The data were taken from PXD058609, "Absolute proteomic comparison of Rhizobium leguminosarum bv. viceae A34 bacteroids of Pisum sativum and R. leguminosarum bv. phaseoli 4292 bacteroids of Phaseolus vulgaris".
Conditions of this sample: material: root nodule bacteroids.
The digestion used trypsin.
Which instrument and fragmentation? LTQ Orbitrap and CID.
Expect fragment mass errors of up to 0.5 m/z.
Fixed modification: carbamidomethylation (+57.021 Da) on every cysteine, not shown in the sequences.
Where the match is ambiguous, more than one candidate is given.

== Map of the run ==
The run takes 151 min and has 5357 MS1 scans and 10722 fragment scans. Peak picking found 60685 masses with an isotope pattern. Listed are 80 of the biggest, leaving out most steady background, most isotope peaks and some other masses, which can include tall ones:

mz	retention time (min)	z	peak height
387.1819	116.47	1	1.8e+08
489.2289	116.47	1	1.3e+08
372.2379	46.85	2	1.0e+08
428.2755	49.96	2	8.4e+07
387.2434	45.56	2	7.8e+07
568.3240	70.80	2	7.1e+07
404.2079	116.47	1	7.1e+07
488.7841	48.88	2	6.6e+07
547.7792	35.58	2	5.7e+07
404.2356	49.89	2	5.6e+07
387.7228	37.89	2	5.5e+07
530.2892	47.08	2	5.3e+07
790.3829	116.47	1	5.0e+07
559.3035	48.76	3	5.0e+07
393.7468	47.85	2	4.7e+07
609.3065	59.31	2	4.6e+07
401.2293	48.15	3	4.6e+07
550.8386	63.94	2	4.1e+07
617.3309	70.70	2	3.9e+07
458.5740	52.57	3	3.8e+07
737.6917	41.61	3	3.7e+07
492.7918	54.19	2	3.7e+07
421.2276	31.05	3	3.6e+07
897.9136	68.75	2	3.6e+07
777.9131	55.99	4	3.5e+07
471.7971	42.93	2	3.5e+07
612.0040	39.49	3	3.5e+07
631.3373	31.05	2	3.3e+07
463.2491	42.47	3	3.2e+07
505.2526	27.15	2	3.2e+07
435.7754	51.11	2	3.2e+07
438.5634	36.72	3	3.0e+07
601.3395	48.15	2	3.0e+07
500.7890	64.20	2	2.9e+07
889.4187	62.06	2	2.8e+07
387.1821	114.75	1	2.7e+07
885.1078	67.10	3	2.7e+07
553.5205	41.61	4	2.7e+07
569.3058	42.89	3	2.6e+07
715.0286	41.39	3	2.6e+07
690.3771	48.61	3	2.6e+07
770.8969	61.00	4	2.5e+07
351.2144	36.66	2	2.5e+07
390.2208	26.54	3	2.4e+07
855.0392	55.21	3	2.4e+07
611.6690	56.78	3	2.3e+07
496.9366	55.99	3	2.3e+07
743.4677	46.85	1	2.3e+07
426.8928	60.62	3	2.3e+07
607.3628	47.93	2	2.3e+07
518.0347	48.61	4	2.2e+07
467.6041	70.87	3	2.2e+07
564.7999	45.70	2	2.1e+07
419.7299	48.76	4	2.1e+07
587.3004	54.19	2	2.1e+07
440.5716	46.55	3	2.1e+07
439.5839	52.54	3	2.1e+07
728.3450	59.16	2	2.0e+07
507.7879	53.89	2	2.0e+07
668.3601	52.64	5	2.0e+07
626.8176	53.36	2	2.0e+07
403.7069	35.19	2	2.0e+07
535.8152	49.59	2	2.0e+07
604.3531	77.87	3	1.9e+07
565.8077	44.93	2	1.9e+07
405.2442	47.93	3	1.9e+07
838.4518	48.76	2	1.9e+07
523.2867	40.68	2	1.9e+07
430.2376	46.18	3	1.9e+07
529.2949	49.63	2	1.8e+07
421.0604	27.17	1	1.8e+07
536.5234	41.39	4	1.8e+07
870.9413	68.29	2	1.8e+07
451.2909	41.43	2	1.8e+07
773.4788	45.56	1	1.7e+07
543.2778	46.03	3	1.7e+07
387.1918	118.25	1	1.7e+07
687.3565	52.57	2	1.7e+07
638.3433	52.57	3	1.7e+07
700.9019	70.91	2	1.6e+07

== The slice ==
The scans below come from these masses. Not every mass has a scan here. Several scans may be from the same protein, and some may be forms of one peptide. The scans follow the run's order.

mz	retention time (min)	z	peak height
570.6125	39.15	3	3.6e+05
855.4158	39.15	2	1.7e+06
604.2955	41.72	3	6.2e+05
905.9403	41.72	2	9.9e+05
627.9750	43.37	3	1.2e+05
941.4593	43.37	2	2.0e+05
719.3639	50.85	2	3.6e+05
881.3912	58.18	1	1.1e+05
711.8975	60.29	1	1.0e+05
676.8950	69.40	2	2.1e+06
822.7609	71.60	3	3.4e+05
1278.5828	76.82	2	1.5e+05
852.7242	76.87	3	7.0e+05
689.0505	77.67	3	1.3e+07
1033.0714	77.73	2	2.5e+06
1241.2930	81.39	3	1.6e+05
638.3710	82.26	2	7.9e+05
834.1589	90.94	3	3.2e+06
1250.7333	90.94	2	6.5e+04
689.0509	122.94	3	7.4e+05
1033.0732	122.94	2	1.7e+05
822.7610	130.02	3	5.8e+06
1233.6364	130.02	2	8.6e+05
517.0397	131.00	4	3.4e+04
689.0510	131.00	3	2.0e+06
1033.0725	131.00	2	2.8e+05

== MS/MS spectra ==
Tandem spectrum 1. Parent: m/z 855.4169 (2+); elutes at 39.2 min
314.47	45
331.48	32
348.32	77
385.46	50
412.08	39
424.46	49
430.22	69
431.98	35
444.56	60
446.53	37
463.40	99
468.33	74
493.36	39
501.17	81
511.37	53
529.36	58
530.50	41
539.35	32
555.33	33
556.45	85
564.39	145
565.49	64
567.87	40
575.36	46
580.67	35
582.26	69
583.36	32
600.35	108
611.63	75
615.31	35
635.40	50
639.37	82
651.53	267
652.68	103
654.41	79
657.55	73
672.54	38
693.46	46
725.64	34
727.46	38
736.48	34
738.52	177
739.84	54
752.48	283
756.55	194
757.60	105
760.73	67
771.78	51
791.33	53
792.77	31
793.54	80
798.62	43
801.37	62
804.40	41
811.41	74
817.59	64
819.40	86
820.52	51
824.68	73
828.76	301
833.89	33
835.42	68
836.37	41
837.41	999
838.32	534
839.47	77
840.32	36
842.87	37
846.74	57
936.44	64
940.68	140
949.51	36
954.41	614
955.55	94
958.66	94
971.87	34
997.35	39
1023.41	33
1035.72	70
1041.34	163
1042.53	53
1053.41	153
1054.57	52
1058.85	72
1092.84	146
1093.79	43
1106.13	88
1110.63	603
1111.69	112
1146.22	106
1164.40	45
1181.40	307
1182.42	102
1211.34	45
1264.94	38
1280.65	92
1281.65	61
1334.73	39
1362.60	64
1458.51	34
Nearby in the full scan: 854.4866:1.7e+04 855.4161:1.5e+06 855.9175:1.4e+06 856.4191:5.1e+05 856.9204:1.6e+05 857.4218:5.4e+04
Interpretation: ATDAAVAGVTTTSTDNSK
Conf.: 99%
Peak assignments: y3 = 348.32; b5 = 430.22; y4 = 463.40; a6 = 501.17; b6-18 = 511.37; b6 = 529.36; y5 = 564.39; y5 13C = 565.49; b7 = 600.35; b8-18 = 639.37; y6 = 651.53; y6 13C = 652.68; b8 = 657.55; b9-18 = 738.52; y7 = 752.48; b9 = 756.55; b9 13C = 757.60; y8-18 = 835.42; y9-18 = 936.44; b11-18 = 940.68; y9 = 954.41; y9 13C = 955.55; b11 = 958.66; y10 = 1053.41; y10 13C = 1054.57; y11 = 1110.63; y11 13C = 1111.69; y12 = 1181.40; y12 13C = 1182.42; y13 = 1280.65; y13 13C = 1281.65; b15 = 1362.60

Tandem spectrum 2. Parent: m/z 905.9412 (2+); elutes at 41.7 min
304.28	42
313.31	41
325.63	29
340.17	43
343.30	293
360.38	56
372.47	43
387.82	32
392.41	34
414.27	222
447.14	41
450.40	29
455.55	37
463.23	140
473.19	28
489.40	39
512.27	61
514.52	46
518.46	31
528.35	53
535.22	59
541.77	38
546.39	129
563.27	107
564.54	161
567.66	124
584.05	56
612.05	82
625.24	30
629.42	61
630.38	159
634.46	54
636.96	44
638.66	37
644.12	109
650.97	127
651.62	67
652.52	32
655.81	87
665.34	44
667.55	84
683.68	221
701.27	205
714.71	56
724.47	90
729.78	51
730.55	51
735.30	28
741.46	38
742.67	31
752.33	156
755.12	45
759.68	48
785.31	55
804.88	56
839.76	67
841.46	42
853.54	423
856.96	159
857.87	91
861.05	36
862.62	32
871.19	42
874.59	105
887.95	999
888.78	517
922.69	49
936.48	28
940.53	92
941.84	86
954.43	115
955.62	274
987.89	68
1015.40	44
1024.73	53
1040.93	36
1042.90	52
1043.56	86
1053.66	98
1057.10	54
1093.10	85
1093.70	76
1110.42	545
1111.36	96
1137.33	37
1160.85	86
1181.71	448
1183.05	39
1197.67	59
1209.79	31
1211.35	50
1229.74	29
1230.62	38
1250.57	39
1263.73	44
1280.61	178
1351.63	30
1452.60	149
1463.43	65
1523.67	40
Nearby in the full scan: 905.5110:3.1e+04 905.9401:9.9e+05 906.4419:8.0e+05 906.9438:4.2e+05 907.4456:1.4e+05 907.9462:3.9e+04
Compared with scan 1, this peptide measures about 101.05 Da heavier. Shared peaks include that scan's y4, y7, y9, y10, y11, y12 and y13. Moved by the same mass: that scan's b6 to 630.38 (b7 here), b7 to 701.27 (b8 here).
Interpretation: TATDAAVAGVTTTSTDNSK
Conf.: 99%
Peak assignments: y4 = 463.23; y5-18 = 546.39; b7 = 630.38; y14-18^2 = 667.55; b8 = 701.27; y7-17 = 735.30; y7 = 752.33; y8 = 853.54; y9-18 = 936.48; b11-18 = 940.53; y9 = 954.43; y10 = 1053.66; y11 = 1110.42; y11 13C = 1111.36; y12 = 1181.71; b14-18 = 1229.74; y13 = 1280.61; y14 = 1351.63

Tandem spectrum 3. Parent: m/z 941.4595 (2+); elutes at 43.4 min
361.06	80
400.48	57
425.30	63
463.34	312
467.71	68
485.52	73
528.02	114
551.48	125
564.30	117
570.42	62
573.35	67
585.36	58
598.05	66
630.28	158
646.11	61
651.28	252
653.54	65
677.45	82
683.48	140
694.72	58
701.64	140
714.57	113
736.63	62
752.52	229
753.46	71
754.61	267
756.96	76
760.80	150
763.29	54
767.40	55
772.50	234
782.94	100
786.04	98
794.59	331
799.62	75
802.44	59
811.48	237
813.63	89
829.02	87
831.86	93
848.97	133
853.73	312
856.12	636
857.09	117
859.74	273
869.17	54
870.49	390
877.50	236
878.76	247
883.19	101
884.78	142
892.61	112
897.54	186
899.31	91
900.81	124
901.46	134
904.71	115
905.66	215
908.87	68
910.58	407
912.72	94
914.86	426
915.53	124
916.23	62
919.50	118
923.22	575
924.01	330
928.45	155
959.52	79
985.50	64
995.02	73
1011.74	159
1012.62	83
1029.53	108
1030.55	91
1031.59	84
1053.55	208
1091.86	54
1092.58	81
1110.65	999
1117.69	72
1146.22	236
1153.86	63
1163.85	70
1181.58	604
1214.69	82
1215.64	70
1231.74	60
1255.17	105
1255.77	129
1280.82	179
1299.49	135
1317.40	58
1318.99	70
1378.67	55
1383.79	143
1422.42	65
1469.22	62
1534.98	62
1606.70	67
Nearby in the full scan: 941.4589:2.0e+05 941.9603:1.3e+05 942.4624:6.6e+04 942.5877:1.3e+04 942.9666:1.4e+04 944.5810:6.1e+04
Compared with scan 2, this peptide measures about 71.04 Da heavier. Shared peaks include that scan's y4, y7, y8, y10, y11, y12 and y13. Moved by the same mass: that scan's b7 to 701.64 (b8 here), b8 to 772.50 (b9 here).
Interpretation: ATATDAAVAGVTTTSTDNSK
Conf.: 99%
Peak assignments: y4 = 463.34; y5 = 564.30; y6 = 651.28; b8-18 = 683.48; b8 = 701.64; y7 = 752.52; y7 13C = 753.46; b9-18 = 754.61; b9 = 772.50; b10-18 = 811.48; y8 = 853.73; b11-18 = 910.58; b11 = 928.45; b12-18 = 1011.74; b12-18 13C = 1012.62; b12 = 1029.53; y10 = 1053.55; y11-18 = 1092.58; y11 = 1110.65; y12 = 1181.58; b14 = 1231.74; y13 = 1280.82; b17 = 1534.98

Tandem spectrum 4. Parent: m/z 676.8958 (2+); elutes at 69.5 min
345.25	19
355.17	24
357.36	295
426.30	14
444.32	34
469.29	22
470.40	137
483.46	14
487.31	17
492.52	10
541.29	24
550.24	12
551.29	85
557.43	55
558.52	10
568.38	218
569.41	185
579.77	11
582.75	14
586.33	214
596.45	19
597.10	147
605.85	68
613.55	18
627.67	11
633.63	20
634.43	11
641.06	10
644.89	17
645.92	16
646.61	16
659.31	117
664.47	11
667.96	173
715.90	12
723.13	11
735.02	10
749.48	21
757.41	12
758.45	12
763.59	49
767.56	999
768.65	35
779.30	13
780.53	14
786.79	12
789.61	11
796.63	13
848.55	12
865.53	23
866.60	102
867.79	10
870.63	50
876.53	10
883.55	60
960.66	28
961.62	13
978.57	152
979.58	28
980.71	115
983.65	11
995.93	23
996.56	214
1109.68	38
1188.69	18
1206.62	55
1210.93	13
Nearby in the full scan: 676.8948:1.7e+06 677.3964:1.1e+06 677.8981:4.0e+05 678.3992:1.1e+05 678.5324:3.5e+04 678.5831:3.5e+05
Interpretation: AATENVPLSLPIK
Conf.: 99%
Peak assignments: b4-18 = 355.17; y3 = 357.36; b5-18 = 469.29; y4 = 470.40; y5 = 557.43; y5 13C = 558.52; b6-18 = 568.38; b6 = 586.33; y11-18^2 = 597.10; y11^2 = 605.85; precursor-18^2 = 667.96; y7-18 = 749.48; y7 = 767.56; y7 13C = 768.65; b9-18 = 865.53; y8 = 866.60; y8 13C = 867.79; b9 = 883.55; b10-18 = 978.57; y9 = 980.71; b10 = 996.56; y10 = 1109.68; b12 = 1206.62

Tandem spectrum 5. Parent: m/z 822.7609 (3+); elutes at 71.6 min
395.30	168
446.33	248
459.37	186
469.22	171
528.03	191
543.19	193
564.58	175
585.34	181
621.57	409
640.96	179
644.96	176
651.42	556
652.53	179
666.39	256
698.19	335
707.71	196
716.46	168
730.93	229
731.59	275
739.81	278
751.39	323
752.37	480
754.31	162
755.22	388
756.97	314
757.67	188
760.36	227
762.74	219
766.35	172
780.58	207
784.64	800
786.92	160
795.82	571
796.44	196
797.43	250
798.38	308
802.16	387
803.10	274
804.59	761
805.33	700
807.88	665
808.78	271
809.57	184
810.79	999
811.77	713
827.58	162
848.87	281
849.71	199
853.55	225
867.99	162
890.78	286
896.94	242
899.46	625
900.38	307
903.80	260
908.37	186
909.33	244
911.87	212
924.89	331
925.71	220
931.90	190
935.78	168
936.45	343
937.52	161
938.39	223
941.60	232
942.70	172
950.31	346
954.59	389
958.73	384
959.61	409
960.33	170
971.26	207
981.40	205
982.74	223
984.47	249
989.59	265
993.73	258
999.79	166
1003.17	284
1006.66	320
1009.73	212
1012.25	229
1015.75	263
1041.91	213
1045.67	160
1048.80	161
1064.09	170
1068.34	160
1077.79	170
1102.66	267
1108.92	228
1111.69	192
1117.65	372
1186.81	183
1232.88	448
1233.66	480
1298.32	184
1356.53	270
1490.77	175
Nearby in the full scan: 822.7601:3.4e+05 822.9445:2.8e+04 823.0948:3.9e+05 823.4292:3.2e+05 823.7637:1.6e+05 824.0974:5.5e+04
Relative to scan 3, this peptide measures about 584.36 Da heavier. The peaks in common include that scan's y6, y7 and y8.
Interpretation: LTSVIAATATDAAVAGVTTTSTDNSK
Conf.: 90%
Peak assignments: y4-17 = 446.33; y13^2 = 640.96; y6 = 651.42; y6 13C = 652.53; b16^2 = 707.71; y7 = 752.37; b17^2 = 756.97; b18^2 = 807.88; y8 = 853.55; y20^2 = 941.60; y9 = 954.59; b13 = 1186.81

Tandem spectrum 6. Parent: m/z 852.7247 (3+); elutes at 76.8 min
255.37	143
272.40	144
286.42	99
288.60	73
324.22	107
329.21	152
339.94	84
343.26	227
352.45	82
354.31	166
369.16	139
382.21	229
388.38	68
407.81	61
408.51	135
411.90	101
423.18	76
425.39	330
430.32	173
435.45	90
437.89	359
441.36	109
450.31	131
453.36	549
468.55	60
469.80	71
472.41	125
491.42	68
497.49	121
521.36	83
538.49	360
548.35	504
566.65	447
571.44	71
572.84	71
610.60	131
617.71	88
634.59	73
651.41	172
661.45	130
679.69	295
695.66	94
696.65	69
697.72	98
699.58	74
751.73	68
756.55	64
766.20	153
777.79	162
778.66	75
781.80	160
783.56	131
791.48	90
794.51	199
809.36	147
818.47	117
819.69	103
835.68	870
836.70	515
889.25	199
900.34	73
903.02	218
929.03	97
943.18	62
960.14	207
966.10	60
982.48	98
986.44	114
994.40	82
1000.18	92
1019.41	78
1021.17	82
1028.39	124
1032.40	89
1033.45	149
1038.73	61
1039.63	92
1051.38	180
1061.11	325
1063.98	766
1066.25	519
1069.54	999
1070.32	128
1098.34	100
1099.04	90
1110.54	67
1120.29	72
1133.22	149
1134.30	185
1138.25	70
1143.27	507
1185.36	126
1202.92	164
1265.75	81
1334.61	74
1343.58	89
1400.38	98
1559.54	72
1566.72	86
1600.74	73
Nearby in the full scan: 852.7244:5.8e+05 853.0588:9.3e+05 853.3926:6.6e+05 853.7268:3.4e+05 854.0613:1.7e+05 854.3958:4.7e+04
Interpretation: [Gln->pyro-Glu]-QPPLPSGMDTMDFGAAQEQAASAPR
Conf.: 90%
Peak assignments: y2 = 272.40; y3 = 343.26; y4 = 430.32; b8 or b16-18^2 = 791.48; b18^2 = 929.03; b20-18^2 = 1019.41; y20^2 = 1021.17; y10 or b20^2 = 1028.39; b21^2 = 1063.98; y21^2 = 1069.54; a11 = 1110.54; b23^2 = 1143.27

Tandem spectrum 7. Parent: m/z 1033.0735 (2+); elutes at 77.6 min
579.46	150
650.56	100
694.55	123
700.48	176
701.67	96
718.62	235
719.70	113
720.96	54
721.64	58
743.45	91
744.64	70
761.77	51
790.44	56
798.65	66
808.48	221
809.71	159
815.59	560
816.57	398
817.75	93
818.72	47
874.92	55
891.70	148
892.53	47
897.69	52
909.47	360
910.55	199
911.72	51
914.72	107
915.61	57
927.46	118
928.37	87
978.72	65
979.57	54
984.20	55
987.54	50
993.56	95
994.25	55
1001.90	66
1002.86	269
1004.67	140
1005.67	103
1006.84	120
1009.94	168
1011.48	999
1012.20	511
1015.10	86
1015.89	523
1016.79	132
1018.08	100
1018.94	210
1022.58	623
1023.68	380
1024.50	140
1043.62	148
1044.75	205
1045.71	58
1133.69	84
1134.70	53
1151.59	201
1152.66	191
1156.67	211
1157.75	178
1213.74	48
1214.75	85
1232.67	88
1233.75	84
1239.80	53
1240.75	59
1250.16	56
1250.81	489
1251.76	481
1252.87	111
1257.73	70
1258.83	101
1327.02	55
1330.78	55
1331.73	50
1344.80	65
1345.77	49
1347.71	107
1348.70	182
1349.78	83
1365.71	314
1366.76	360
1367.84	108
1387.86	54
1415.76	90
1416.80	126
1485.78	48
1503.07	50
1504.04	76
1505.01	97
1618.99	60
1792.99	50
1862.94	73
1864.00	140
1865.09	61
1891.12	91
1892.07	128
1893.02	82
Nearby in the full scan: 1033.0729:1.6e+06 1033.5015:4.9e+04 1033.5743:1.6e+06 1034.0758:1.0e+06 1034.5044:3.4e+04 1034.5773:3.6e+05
Interpretation: VLAFLRDVEITSASTTSVR
Conf.: 99%
Peak assignments: b6 = 700.48; b6 13C = 701.67; y8-18 = 790.44; y8 = 808.48; b7 = 815.59; y16^2 = 891.70; b8-17 = 897.69; y9 = 909.47; y9 13C = 910.55; b8 = 914.72; b8 13C = 915.61; y10 = 1022.58; y10 13C = 1023.68; b9 = 1043.62; y11 = 1151.59; b10 = 1156.67; b10 13C = 1157.75; y12-18 = 1232.67; y12-18 13C = 1233.75; b11-18 = 1239.80; b11-17 = 1240.75; y12 = 1250.81; y12 13C = 1251.76; b11 = 1257.73; b12 = 1344.80; b12 13C = 1345.77; y13-18 = 1347.71; y13-17 = 1348.70; y13-17 13C = 1349.78; y13 = 1365.71; a13 = 1387.86; b13 = 1415.76; b14-17 = 1485.78; b18 = 1891.12; b18 13C = 1892.07

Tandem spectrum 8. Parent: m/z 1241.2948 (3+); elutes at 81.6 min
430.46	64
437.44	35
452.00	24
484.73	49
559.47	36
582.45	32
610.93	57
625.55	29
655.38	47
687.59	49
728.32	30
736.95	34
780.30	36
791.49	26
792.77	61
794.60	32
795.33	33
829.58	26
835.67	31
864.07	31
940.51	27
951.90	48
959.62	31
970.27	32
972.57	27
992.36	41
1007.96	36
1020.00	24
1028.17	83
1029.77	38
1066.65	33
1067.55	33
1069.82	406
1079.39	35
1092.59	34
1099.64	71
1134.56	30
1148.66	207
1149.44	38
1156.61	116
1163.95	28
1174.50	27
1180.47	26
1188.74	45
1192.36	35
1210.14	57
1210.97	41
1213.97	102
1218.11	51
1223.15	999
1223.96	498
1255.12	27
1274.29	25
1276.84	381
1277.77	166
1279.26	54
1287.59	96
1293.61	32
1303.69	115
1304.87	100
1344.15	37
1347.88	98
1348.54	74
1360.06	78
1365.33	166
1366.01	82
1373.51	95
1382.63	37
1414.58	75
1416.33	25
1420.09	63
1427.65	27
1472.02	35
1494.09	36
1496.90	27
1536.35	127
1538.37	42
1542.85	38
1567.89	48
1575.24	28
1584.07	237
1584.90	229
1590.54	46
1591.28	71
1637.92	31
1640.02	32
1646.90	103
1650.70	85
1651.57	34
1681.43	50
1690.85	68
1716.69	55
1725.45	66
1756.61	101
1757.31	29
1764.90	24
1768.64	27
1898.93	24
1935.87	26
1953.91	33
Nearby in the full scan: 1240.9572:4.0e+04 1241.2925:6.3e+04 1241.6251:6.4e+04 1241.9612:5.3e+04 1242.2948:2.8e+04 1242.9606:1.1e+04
Interpretation: IPAGALQEIVRQ[Deamidated]PPLPSGMDTMDFGAAQEQAASAPR
Conf.: 60%
Could also be: IPAGALQEIVRQPPLPSGMDTMDFGAAQEQAASAPR as its M+1 isotope - 30%
Peak assignments for the leading candidate: b8 = 780.30; y8 = 829.58; y21^2 = 1069.82; y11 = 1099.64; b11 = 1148.66; y12 = 1156.61; y23^2 = 1174.50; b23^2 = 1210.14; y24-18^2 = 1213.97; y24^2 = 1223.15; y25^2 = 1287.59; y13 = 1303.69; y13 13C = 1304.87; b26^2 = 1347.88; y26^2 = 1365.33; y29^2 = 1536.35; b32^2 = 1646.90; y16 = 1650.70; y16 13C = 1651.57; y34^2 = 1756.61; y19 = 1953.91

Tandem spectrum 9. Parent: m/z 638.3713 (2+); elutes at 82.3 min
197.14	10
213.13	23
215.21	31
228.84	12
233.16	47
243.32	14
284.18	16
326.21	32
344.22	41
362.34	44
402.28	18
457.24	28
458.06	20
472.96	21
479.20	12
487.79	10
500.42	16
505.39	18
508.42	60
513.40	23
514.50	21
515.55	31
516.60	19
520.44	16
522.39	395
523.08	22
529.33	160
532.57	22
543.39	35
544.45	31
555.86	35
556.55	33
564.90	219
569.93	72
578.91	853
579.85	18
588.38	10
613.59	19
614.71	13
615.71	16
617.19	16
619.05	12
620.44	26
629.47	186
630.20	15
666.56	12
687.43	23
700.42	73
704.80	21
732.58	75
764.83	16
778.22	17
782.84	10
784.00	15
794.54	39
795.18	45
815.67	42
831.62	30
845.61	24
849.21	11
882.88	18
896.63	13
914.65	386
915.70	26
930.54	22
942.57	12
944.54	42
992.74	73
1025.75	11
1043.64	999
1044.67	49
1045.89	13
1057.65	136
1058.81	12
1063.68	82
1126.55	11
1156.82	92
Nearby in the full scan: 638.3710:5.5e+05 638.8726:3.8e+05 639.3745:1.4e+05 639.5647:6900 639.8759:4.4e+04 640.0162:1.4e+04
Against scan 7, the neutral mass is about 789.40 Da lighter. Shared peaks include scan 7's b6, b7, b8, b9 and b10. Shifted by that mass: scan 7's y10 to 233.16 (y2 here), y11 to 362.34 (y3 here).
Interpretation: VLAFLRDVEIT
Conf.: 99%
Peak assignments: b2 = 213.13; y2-18 = 215.21; y2 = 233.16; y3-18 = 344.22; y3 = 362.34; b9^2 = 522.39; y9^2 = 532.57; b10^2 = 578.91; precursor-18^2 = 629.47; b6 = 700.42; y6 = 732.58; b7 = 815.67; y7 = 845.61; b8 = 914.65; b8 13C = 915.70; y8 = 992.74; b9 = 1043.64; b9 13C = 1044.67; y9 = 1063.68; b10 = 1156.82

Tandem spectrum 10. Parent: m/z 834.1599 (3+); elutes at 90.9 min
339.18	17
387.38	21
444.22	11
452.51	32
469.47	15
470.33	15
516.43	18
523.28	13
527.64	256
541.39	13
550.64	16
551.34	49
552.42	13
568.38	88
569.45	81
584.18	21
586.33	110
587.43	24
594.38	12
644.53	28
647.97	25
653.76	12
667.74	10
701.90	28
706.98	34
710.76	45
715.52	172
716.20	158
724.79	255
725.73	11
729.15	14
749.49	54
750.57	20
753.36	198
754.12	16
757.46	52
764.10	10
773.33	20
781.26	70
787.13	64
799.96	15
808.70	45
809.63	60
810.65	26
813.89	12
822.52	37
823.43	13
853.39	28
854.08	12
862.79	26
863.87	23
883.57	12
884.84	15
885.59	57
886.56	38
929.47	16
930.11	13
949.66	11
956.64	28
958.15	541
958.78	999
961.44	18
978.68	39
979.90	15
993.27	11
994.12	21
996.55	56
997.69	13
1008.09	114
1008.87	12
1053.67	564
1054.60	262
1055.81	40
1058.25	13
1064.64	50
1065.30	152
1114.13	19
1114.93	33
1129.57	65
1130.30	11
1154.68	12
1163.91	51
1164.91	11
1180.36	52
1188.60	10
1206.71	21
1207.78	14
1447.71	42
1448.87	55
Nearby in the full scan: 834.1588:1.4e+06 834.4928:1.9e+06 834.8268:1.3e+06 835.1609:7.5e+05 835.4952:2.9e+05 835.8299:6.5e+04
Compared with scan 4, this peptide measures about 1147.68 Da heavier. Shared peaks include that scan's b6, b10 and b12.
Interpretation: AATENVPLSLPIKIPAGALQEIVR
Conf.: 99%
Peak assignments: y3 = 387.38; y10^2 = 527.64; b6-18 = 568.38; b6 = 586.33; b6 13C = 587.43; y5 = 644.53; y12^2 = 647.97; b14-18^2 = 715.52; b14-17^2 = 716.20; b14^2 = 724.79; y21^3 or y14^2 = 753.36; y6 = 757.46; b16^2 = 808.70; y15^2 = 809.63; y8 = 885.59; y8 13C = 886.56; y9 = 956.64; y18^2 = 958.15; b10 = 996.55; b10 13C = 997.69; y19^2 = 1008.09; y10 = 1053.67; y10 13C = 1054.60; y20^2 = 1064.64; b23^2 = 1163.91; b12 = 1206.71; b12 13C = 1207.78

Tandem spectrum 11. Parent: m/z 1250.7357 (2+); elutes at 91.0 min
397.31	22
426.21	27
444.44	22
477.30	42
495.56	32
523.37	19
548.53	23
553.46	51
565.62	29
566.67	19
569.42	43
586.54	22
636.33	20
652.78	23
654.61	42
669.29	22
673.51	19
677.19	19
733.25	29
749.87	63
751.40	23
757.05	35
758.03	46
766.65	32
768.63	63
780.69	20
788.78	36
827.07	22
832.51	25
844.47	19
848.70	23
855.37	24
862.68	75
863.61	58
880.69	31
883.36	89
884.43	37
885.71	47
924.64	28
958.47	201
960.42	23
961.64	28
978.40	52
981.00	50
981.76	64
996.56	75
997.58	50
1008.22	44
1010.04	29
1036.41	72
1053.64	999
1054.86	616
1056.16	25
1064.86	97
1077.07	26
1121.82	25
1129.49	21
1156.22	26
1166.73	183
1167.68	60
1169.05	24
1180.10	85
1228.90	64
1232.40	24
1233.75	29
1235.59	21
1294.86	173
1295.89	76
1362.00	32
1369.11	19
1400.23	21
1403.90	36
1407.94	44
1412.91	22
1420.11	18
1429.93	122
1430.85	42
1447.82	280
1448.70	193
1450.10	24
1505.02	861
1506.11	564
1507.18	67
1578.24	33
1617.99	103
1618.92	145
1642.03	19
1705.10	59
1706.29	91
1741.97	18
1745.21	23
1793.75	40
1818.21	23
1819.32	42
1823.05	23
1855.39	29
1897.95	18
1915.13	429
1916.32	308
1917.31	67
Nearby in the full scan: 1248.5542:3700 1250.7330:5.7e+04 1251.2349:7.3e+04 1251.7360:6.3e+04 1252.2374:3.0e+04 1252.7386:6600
Same neutral mass as scan 10, at another charge and at about the same time. Shared peaks include that scan's b10, y10, y18^2 and y20^2.
Interpretation: AATENVPLSLPIKIPAGALQEIVR
Conf.: 99%
Peak assignments: b6-17 = 569.42; b9 = 883.36; b9 13C = 884.43; y18^2 = 958.47; b10 = 996.56; b10 13C = 997.58; y10 = 1053.64; y20^2 = 1064.86; y11 = 1166.73; y11 13C = 1167.68; y22^2 = 1180.10; y12 = 1294.86; y12 13C = 1295.89; y13 = 1407.94; b14-18 = 1429.93; b14 = 1447.82; b14 13C = 1448.70; y14 = 1505.02; y14 13C = 1506.11; y15 = 1617.99; y16 = 1705.10; y17 = 1818.21; y18 = 1915.13; y18 13C = 1916.32

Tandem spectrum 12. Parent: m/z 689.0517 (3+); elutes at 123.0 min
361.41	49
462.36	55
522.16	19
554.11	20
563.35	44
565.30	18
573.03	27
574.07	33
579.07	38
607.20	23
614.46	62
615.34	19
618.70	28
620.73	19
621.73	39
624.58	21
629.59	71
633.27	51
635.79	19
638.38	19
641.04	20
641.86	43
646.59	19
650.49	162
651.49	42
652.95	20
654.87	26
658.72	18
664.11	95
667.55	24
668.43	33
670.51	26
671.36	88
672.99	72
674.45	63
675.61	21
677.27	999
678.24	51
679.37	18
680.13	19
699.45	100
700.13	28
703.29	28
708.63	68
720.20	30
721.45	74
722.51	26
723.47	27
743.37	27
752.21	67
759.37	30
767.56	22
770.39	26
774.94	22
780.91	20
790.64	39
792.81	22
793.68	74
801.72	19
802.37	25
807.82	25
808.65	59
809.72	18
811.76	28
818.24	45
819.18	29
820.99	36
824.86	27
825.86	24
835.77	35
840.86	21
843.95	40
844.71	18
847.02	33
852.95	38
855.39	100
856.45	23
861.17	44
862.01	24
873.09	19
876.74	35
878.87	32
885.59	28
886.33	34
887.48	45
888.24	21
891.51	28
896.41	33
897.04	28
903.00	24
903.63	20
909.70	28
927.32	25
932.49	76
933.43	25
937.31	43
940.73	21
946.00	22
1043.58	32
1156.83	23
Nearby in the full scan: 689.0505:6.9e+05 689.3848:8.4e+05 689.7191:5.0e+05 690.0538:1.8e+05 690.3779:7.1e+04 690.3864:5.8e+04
Interpretation: VLAFLRDVEITSASTTSVR
Conf.: 99%
Peak assignments: y4 = 462.36; y5 = 563.35; y6 = 650.49; y6 13C = 651.49; b12-18^2 = 664.11; b13-18^2 = 699.45; y7 = 721.45; y7 13C = 722.51; y9 = 909.70; b10 = 1156.83

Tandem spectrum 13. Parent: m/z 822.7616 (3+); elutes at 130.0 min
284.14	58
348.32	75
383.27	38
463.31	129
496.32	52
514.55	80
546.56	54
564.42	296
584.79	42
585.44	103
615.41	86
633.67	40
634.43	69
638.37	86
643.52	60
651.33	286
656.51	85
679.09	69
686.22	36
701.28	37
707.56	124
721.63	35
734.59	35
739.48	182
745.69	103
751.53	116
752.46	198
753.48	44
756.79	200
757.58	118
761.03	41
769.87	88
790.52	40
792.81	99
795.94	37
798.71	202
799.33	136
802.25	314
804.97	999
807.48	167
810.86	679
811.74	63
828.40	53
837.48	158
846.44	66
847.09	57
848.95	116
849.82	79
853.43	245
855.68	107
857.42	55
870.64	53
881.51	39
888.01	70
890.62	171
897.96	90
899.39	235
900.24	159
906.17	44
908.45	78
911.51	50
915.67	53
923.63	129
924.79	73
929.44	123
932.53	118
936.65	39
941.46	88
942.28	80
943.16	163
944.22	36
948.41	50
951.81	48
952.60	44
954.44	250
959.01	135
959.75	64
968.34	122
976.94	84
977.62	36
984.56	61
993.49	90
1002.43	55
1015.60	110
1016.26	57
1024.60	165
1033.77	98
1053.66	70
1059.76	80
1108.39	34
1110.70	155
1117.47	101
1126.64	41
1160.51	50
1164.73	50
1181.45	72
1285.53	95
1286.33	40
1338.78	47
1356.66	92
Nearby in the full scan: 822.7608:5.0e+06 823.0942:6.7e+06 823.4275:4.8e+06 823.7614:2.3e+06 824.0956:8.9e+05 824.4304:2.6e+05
Same precursor as scan 5, but 58 min later. Shared peaks include scan 5's b16^2, b18^2, y6, y7, y8, y9 and y20^2.
Interpretation: LTSVIAATATDAAVAGVTTTSTDNSK
Conf.: 99%
Peak assignments: y3 = 348.32; b4-18 = 383.27; y4 = 463.31; b5 = 514.55; y5 = 564.42; b6 = 585.44; b7-18 = 638.37; b14^2 = 643.52; y6 = 651.33; b7 = 656.51; b15^2 = 679.09; b16^2 = 707.56; b8-18 = 739.48; y7 = 752.46; y7 13C = 753.48; y16^2 = 769.87; b18-18^2 = 798.71; b18^2 = 807.48; y17-18^2 = 810.86; b9 = 828.40; y8 = 853.43; y18^2 = 855.68; y19^2 = 906.17; b10 = 929.44; y20^2 = 941.46; b21-18^2 = 943.16; y9 = 954.44; y21^2 = 976.94; y22^2 = 1033.77; y10 = 1053.66; y11 = 1110.70; y24^2 = 1126.64; b15-18 = 1338.78; b15 = 1356.66

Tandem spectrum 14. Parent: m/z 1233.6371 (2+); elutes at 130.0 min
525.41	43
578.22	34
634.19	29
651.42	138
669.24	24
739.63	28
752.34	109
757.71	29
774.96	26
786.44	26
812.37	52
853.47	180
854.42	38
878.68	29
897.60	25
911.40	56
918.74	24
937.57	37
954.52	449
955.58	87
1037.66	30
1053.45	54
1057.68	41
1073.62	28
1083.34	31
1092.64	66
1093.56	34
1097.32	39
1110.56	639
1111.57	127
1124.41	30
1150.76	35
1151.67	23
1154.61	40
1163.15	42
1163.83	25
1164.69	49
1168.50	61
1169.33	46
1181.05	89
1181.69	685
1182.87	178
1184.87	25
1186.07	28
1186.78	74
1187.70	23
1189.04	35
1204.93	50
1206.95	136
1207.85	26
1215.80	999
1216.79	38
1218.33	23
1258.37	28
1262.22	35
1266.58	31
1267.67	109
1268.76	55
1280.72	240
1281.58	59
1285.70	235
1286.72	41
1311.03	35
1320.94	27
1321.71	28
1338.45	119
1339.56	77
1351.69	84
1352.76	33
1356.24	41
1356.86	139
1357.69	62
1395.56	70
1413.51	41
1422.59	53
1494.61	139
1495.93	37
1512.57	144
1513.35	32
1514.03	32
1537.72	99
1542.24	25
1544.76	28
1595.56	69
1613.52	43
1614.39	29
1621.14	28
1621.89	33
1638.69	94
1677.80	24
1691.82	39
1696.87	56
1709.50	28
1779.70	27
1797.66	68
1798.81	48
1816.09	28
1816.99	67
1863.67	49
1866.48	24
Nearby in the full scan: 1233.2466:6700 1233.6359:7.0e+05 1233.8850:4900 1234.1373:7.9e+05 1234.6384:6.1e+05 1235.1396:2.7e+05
The same neutral mass as scan 5, at another charge, but 58 min later. The peaks in common include that scan's b13, y6, y7, y8 and y9.
Interpretation: LTSVIAATATDAAVAGVTTTSTDNSK
Conf.: 99%
Peak assignments: y6 = 651.42; b8-18 = 739.63; y7 = 752.34; y8 = 853.47; y8 13C = 854.42; y9 = 954.52; y9 13C = 955.58; y10 = 1053.45; y11-18 = 1092.64; y11 = 1110.56; y11 13C = 1111.57; y12-17 = 1164.69; y12 = 1181.69; y12 13C = 1182.87; b13 = 1186.78; b13 13C = 1187.70; b14-18 = 1267.67; b14-18 13C = 1268.76; y13 = 1280.72; y13 13C = 1281.58; b14 = 1285.70; b14 13C = 1286.72; y14 = 1351.69; y14 13C = 1352.76; b15 = 1356.86; b15 13C = 1357.69; y16 = 1537.72; y17-17 = 1621.89; y17 = 1638.69; y18-18 = 1691.82; b19-18 = 1696.87; b20 = 1816.09

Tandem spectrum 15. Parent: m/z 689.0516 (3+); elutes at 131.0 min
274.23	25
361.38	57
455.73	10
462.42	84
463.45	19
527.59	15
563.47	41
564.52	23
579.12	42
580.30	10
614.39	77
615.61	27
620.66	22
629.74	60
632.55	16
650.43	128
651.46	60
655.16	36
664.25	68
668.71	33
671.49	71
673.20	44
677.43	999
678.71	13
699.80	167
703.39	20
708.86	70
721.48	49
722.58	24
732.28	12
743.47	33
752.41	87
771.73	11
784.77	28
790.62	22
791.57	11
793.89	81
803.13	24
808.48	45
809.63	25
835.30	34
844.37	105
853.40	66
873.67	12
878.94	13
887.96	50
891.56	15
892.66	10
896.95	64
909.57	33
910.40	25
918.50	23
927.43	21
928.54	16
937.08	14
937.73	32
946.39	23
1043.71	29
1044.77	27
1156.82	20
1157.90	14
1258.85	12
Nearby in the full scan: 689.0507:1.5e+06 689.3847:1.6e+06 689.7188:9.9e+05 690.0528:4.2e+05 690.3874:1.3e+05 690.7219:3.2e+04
Same precursor as scan 12, but 8 min later. Shared peaks include scan 12's b10, y4, y5, y6, y7 and y9.
Interpretation: VLAFLRDVEITSASTTSVR
Conf.: 99%
Peak assignments: y2 = 274.23; y4 = 462.42; y4 13C = 463.45; y5 = 563.47; b10^2 = 579.12; y6 = 650.43; y6 13C = 651.46; b12^2 = 673.20; b13-18^2 or b13-17^2 = 699.80; y7-18 = 703.39; y7 = 721.48; y7 13C = 722.58; b14^2 or y14-18^2 = 752.41; b15-18^2 or b15-17^2 = 793.89; y8 = 808.48; y8 13C = 809.63; b16-18^2 or b16-17^2 = 844.37; y9 = 909.57; y9 13C = 910.40; b9 = 1043.71; b10 = 1156.82; b10 13C = 1157.90

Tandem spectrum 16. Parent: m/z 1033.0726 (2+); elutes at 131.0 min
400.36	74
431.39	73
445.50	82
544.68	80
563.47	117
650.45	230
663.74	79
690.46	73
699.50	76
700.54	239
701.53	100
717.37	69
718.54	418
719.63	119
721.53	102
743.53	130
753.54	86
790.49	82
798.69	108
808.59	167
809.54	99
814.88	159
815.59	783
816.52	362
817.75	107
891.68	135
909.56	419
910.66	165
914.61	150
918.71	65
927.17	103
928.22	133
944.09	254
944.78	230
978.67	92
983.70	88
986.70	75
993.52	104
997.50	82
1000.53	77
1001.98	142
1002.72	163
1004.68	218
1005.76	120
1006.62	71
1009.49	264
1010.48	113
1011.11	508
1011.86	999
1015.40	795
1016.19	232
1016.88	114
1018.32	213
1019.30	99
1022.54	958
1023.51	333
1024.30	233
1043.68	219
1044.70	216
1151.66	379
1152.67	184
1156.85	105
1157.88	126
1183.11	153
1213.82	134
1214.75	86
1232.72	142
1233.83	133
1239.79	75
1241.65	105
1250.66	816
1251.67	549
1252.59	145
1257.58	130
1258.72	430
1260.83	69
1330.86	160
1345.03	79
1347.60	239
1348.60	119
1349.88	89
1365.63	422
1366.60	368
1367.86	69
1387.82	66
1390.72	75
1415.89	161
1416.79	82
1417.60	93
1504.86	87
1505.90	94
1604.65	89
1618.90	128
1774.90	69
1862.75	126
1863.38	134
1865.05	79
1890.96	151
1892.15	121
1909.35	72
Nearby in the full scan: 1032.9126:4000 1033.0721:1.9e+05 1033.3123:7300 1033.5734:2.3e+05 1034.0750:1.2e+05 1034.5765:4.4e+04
Same precursor as scan 7, but 53 min later. Shared peaks include scan 7's b18, y8, y9, y10, y11, y12, y13 and y16^2.
Interpretation: VLAFLRDVEITSASTTSVR
Conf.: 99%
Peak assignments: b4 = 431.39; y5 = 563.47; y6 = 650.45; b13-18^2 = 699.50; b6 = 700.54; b6 13C = 701.53; y7 = 721.53; y8-18 = 790.49; y8 = 808.59; y8 13C = 809.54; b7 = 815.59; b7 13C = 816.52; y16^2 = 891.68; y9 = 909.56; y9 13C = 910.66; b8 = 914.61; y17^2 = 927.17; y18^2 = 983.70; y10 = 1022.54; y10 13C = 1023.51; b9 = 1043.68; y11 = 1151.66; y11 13C = 1152.67; b10 = 1156.85; y12-18 = 1232.72; y12-18 13C = 1233.83; b11-18 = 1239.79; y12 = 1250.66; y12 13C = 1251.67; b12 = 1345.03; y13 = 1365.63; y13 13C = 1366.60; a13 = 1387.82; b13 = 1415.89; b13 13C = 1416.79; y14-17 = 1504.86; y14-17 13C = 1505.90; b17-17 = 1774.90; b18 = 1890.96; b18 13C = 1892.15

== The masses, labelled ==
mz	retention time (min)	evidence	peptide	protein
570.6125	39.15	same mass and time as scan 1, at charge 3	ATDAAVAGVTTTSTDNSK	Tyrosinase (A0A7W7E3W6)
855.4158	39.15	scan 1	ATDAAVAGVTTTSTDNSK	Tyrosinase (A0A7W7E3W6)
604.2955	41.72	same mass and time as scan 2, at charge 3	TATDAAVAGVTTTSTDNSK	Tyrosinase (A0A7W7E3W6)
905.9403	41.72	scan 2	TATDAAVAGVTTTSTDNSK	Tyrosinase (A0A7W7E3W6)
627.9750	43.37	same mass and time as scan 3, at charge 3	ATATDAAVAGVTTTSTDNSK	Tyrosinase (A0A7W7E3W6)
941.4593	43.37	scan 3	ATATDAAVAGVTTTSTDNSK	Tyrosinase (A0A7W7E3W6)
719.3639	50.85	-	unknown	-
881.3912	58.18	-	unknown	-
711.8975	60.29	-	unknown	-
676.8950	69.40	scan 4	AATENVPLSLPIK	Tyrosinase (A0A7W7E3W6)
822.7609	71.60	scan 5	LTSVIAATATDAAVAGVTTTSTDNSK	Tyrosinase (A0A7W7E3W6)
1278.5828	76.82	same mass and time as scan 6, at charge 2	[Gln->pyro-Glu]-QPPLPSGMDTMDFGAAQEQAASAPR	Tyrosinase (A0A7W7E3W6)
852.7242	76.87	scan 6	[Gln->pyro-Glu]-QPPLPSGMDTMDFGAAQEQAASAPR	Tyrosinase (A0A7W7E3W6)
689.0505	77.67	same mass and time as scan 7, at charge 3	VLAFLRDVEITSASTTSVR	Tyrosinase (A0A7W7E3W6)
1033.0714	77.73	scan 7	VLAFLRDVEITSASTTSVR	Tyrosinase (A0A7W7E3W6)
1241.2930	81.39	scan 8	IPAGALQEIVRQ[Deamidated]PPLPSGMDTMDFGAAQEQAASAPR (uncertain)	Tyrosinase (A0A7W7E3W6)
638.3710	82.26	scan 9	VLAFLRDVEIT	Tyrosinase (A0A7W7E3W6)
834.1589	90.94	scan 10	AATENVPLSLPIKIPAGALQEIVR	Tyrosinase (A0A7W7E3W6)
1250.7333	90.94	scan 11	AATENVPLSLPIKIPAGALQEIVR	Tyrosinase (A0A7W7E3W6)
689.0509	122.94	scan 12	VLAFLRDVEITSASTTSVR	Tyrosinase (A0A7W7E3W6)
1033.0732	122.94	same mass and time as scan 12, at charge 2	VLAFLRDVEITSASTTSVR	Tyrosinase (A0A7W7E3W6)
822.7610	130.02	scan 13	LTSVIAATATDAAVAGVTTTSTDNSK	Tyrosinase (A0A7W7E3W6)
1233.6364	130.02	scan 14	LTSVIAATATDAAVAGVTTTSTDNSK	Tyrosinase (A0A7W7E3W6)
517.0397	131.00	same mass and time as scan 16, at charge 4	VLAFLRDVEITSASTTSVR	Tyrosinase (A0A7W7E3W6)
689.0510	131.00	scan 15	VLAFLRDVEITSASTTSVR	Tyrosinase (A0A7W7E3W6)
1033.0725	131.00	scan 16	VLAFLRDVEITSASTTSVR	Tyrosinase (A0A7W7E3W6)

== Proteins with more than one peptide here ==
- Scans 1, 2, 3, 4, 5, 6, 7, 8, 9, 10, 11, 12, 13, 14, 15 and 16: 10 peptides of Tyrosinase (GGE66_006743, A0A7W7E3W6). These scans cover residues 320-413 of its 503 residues.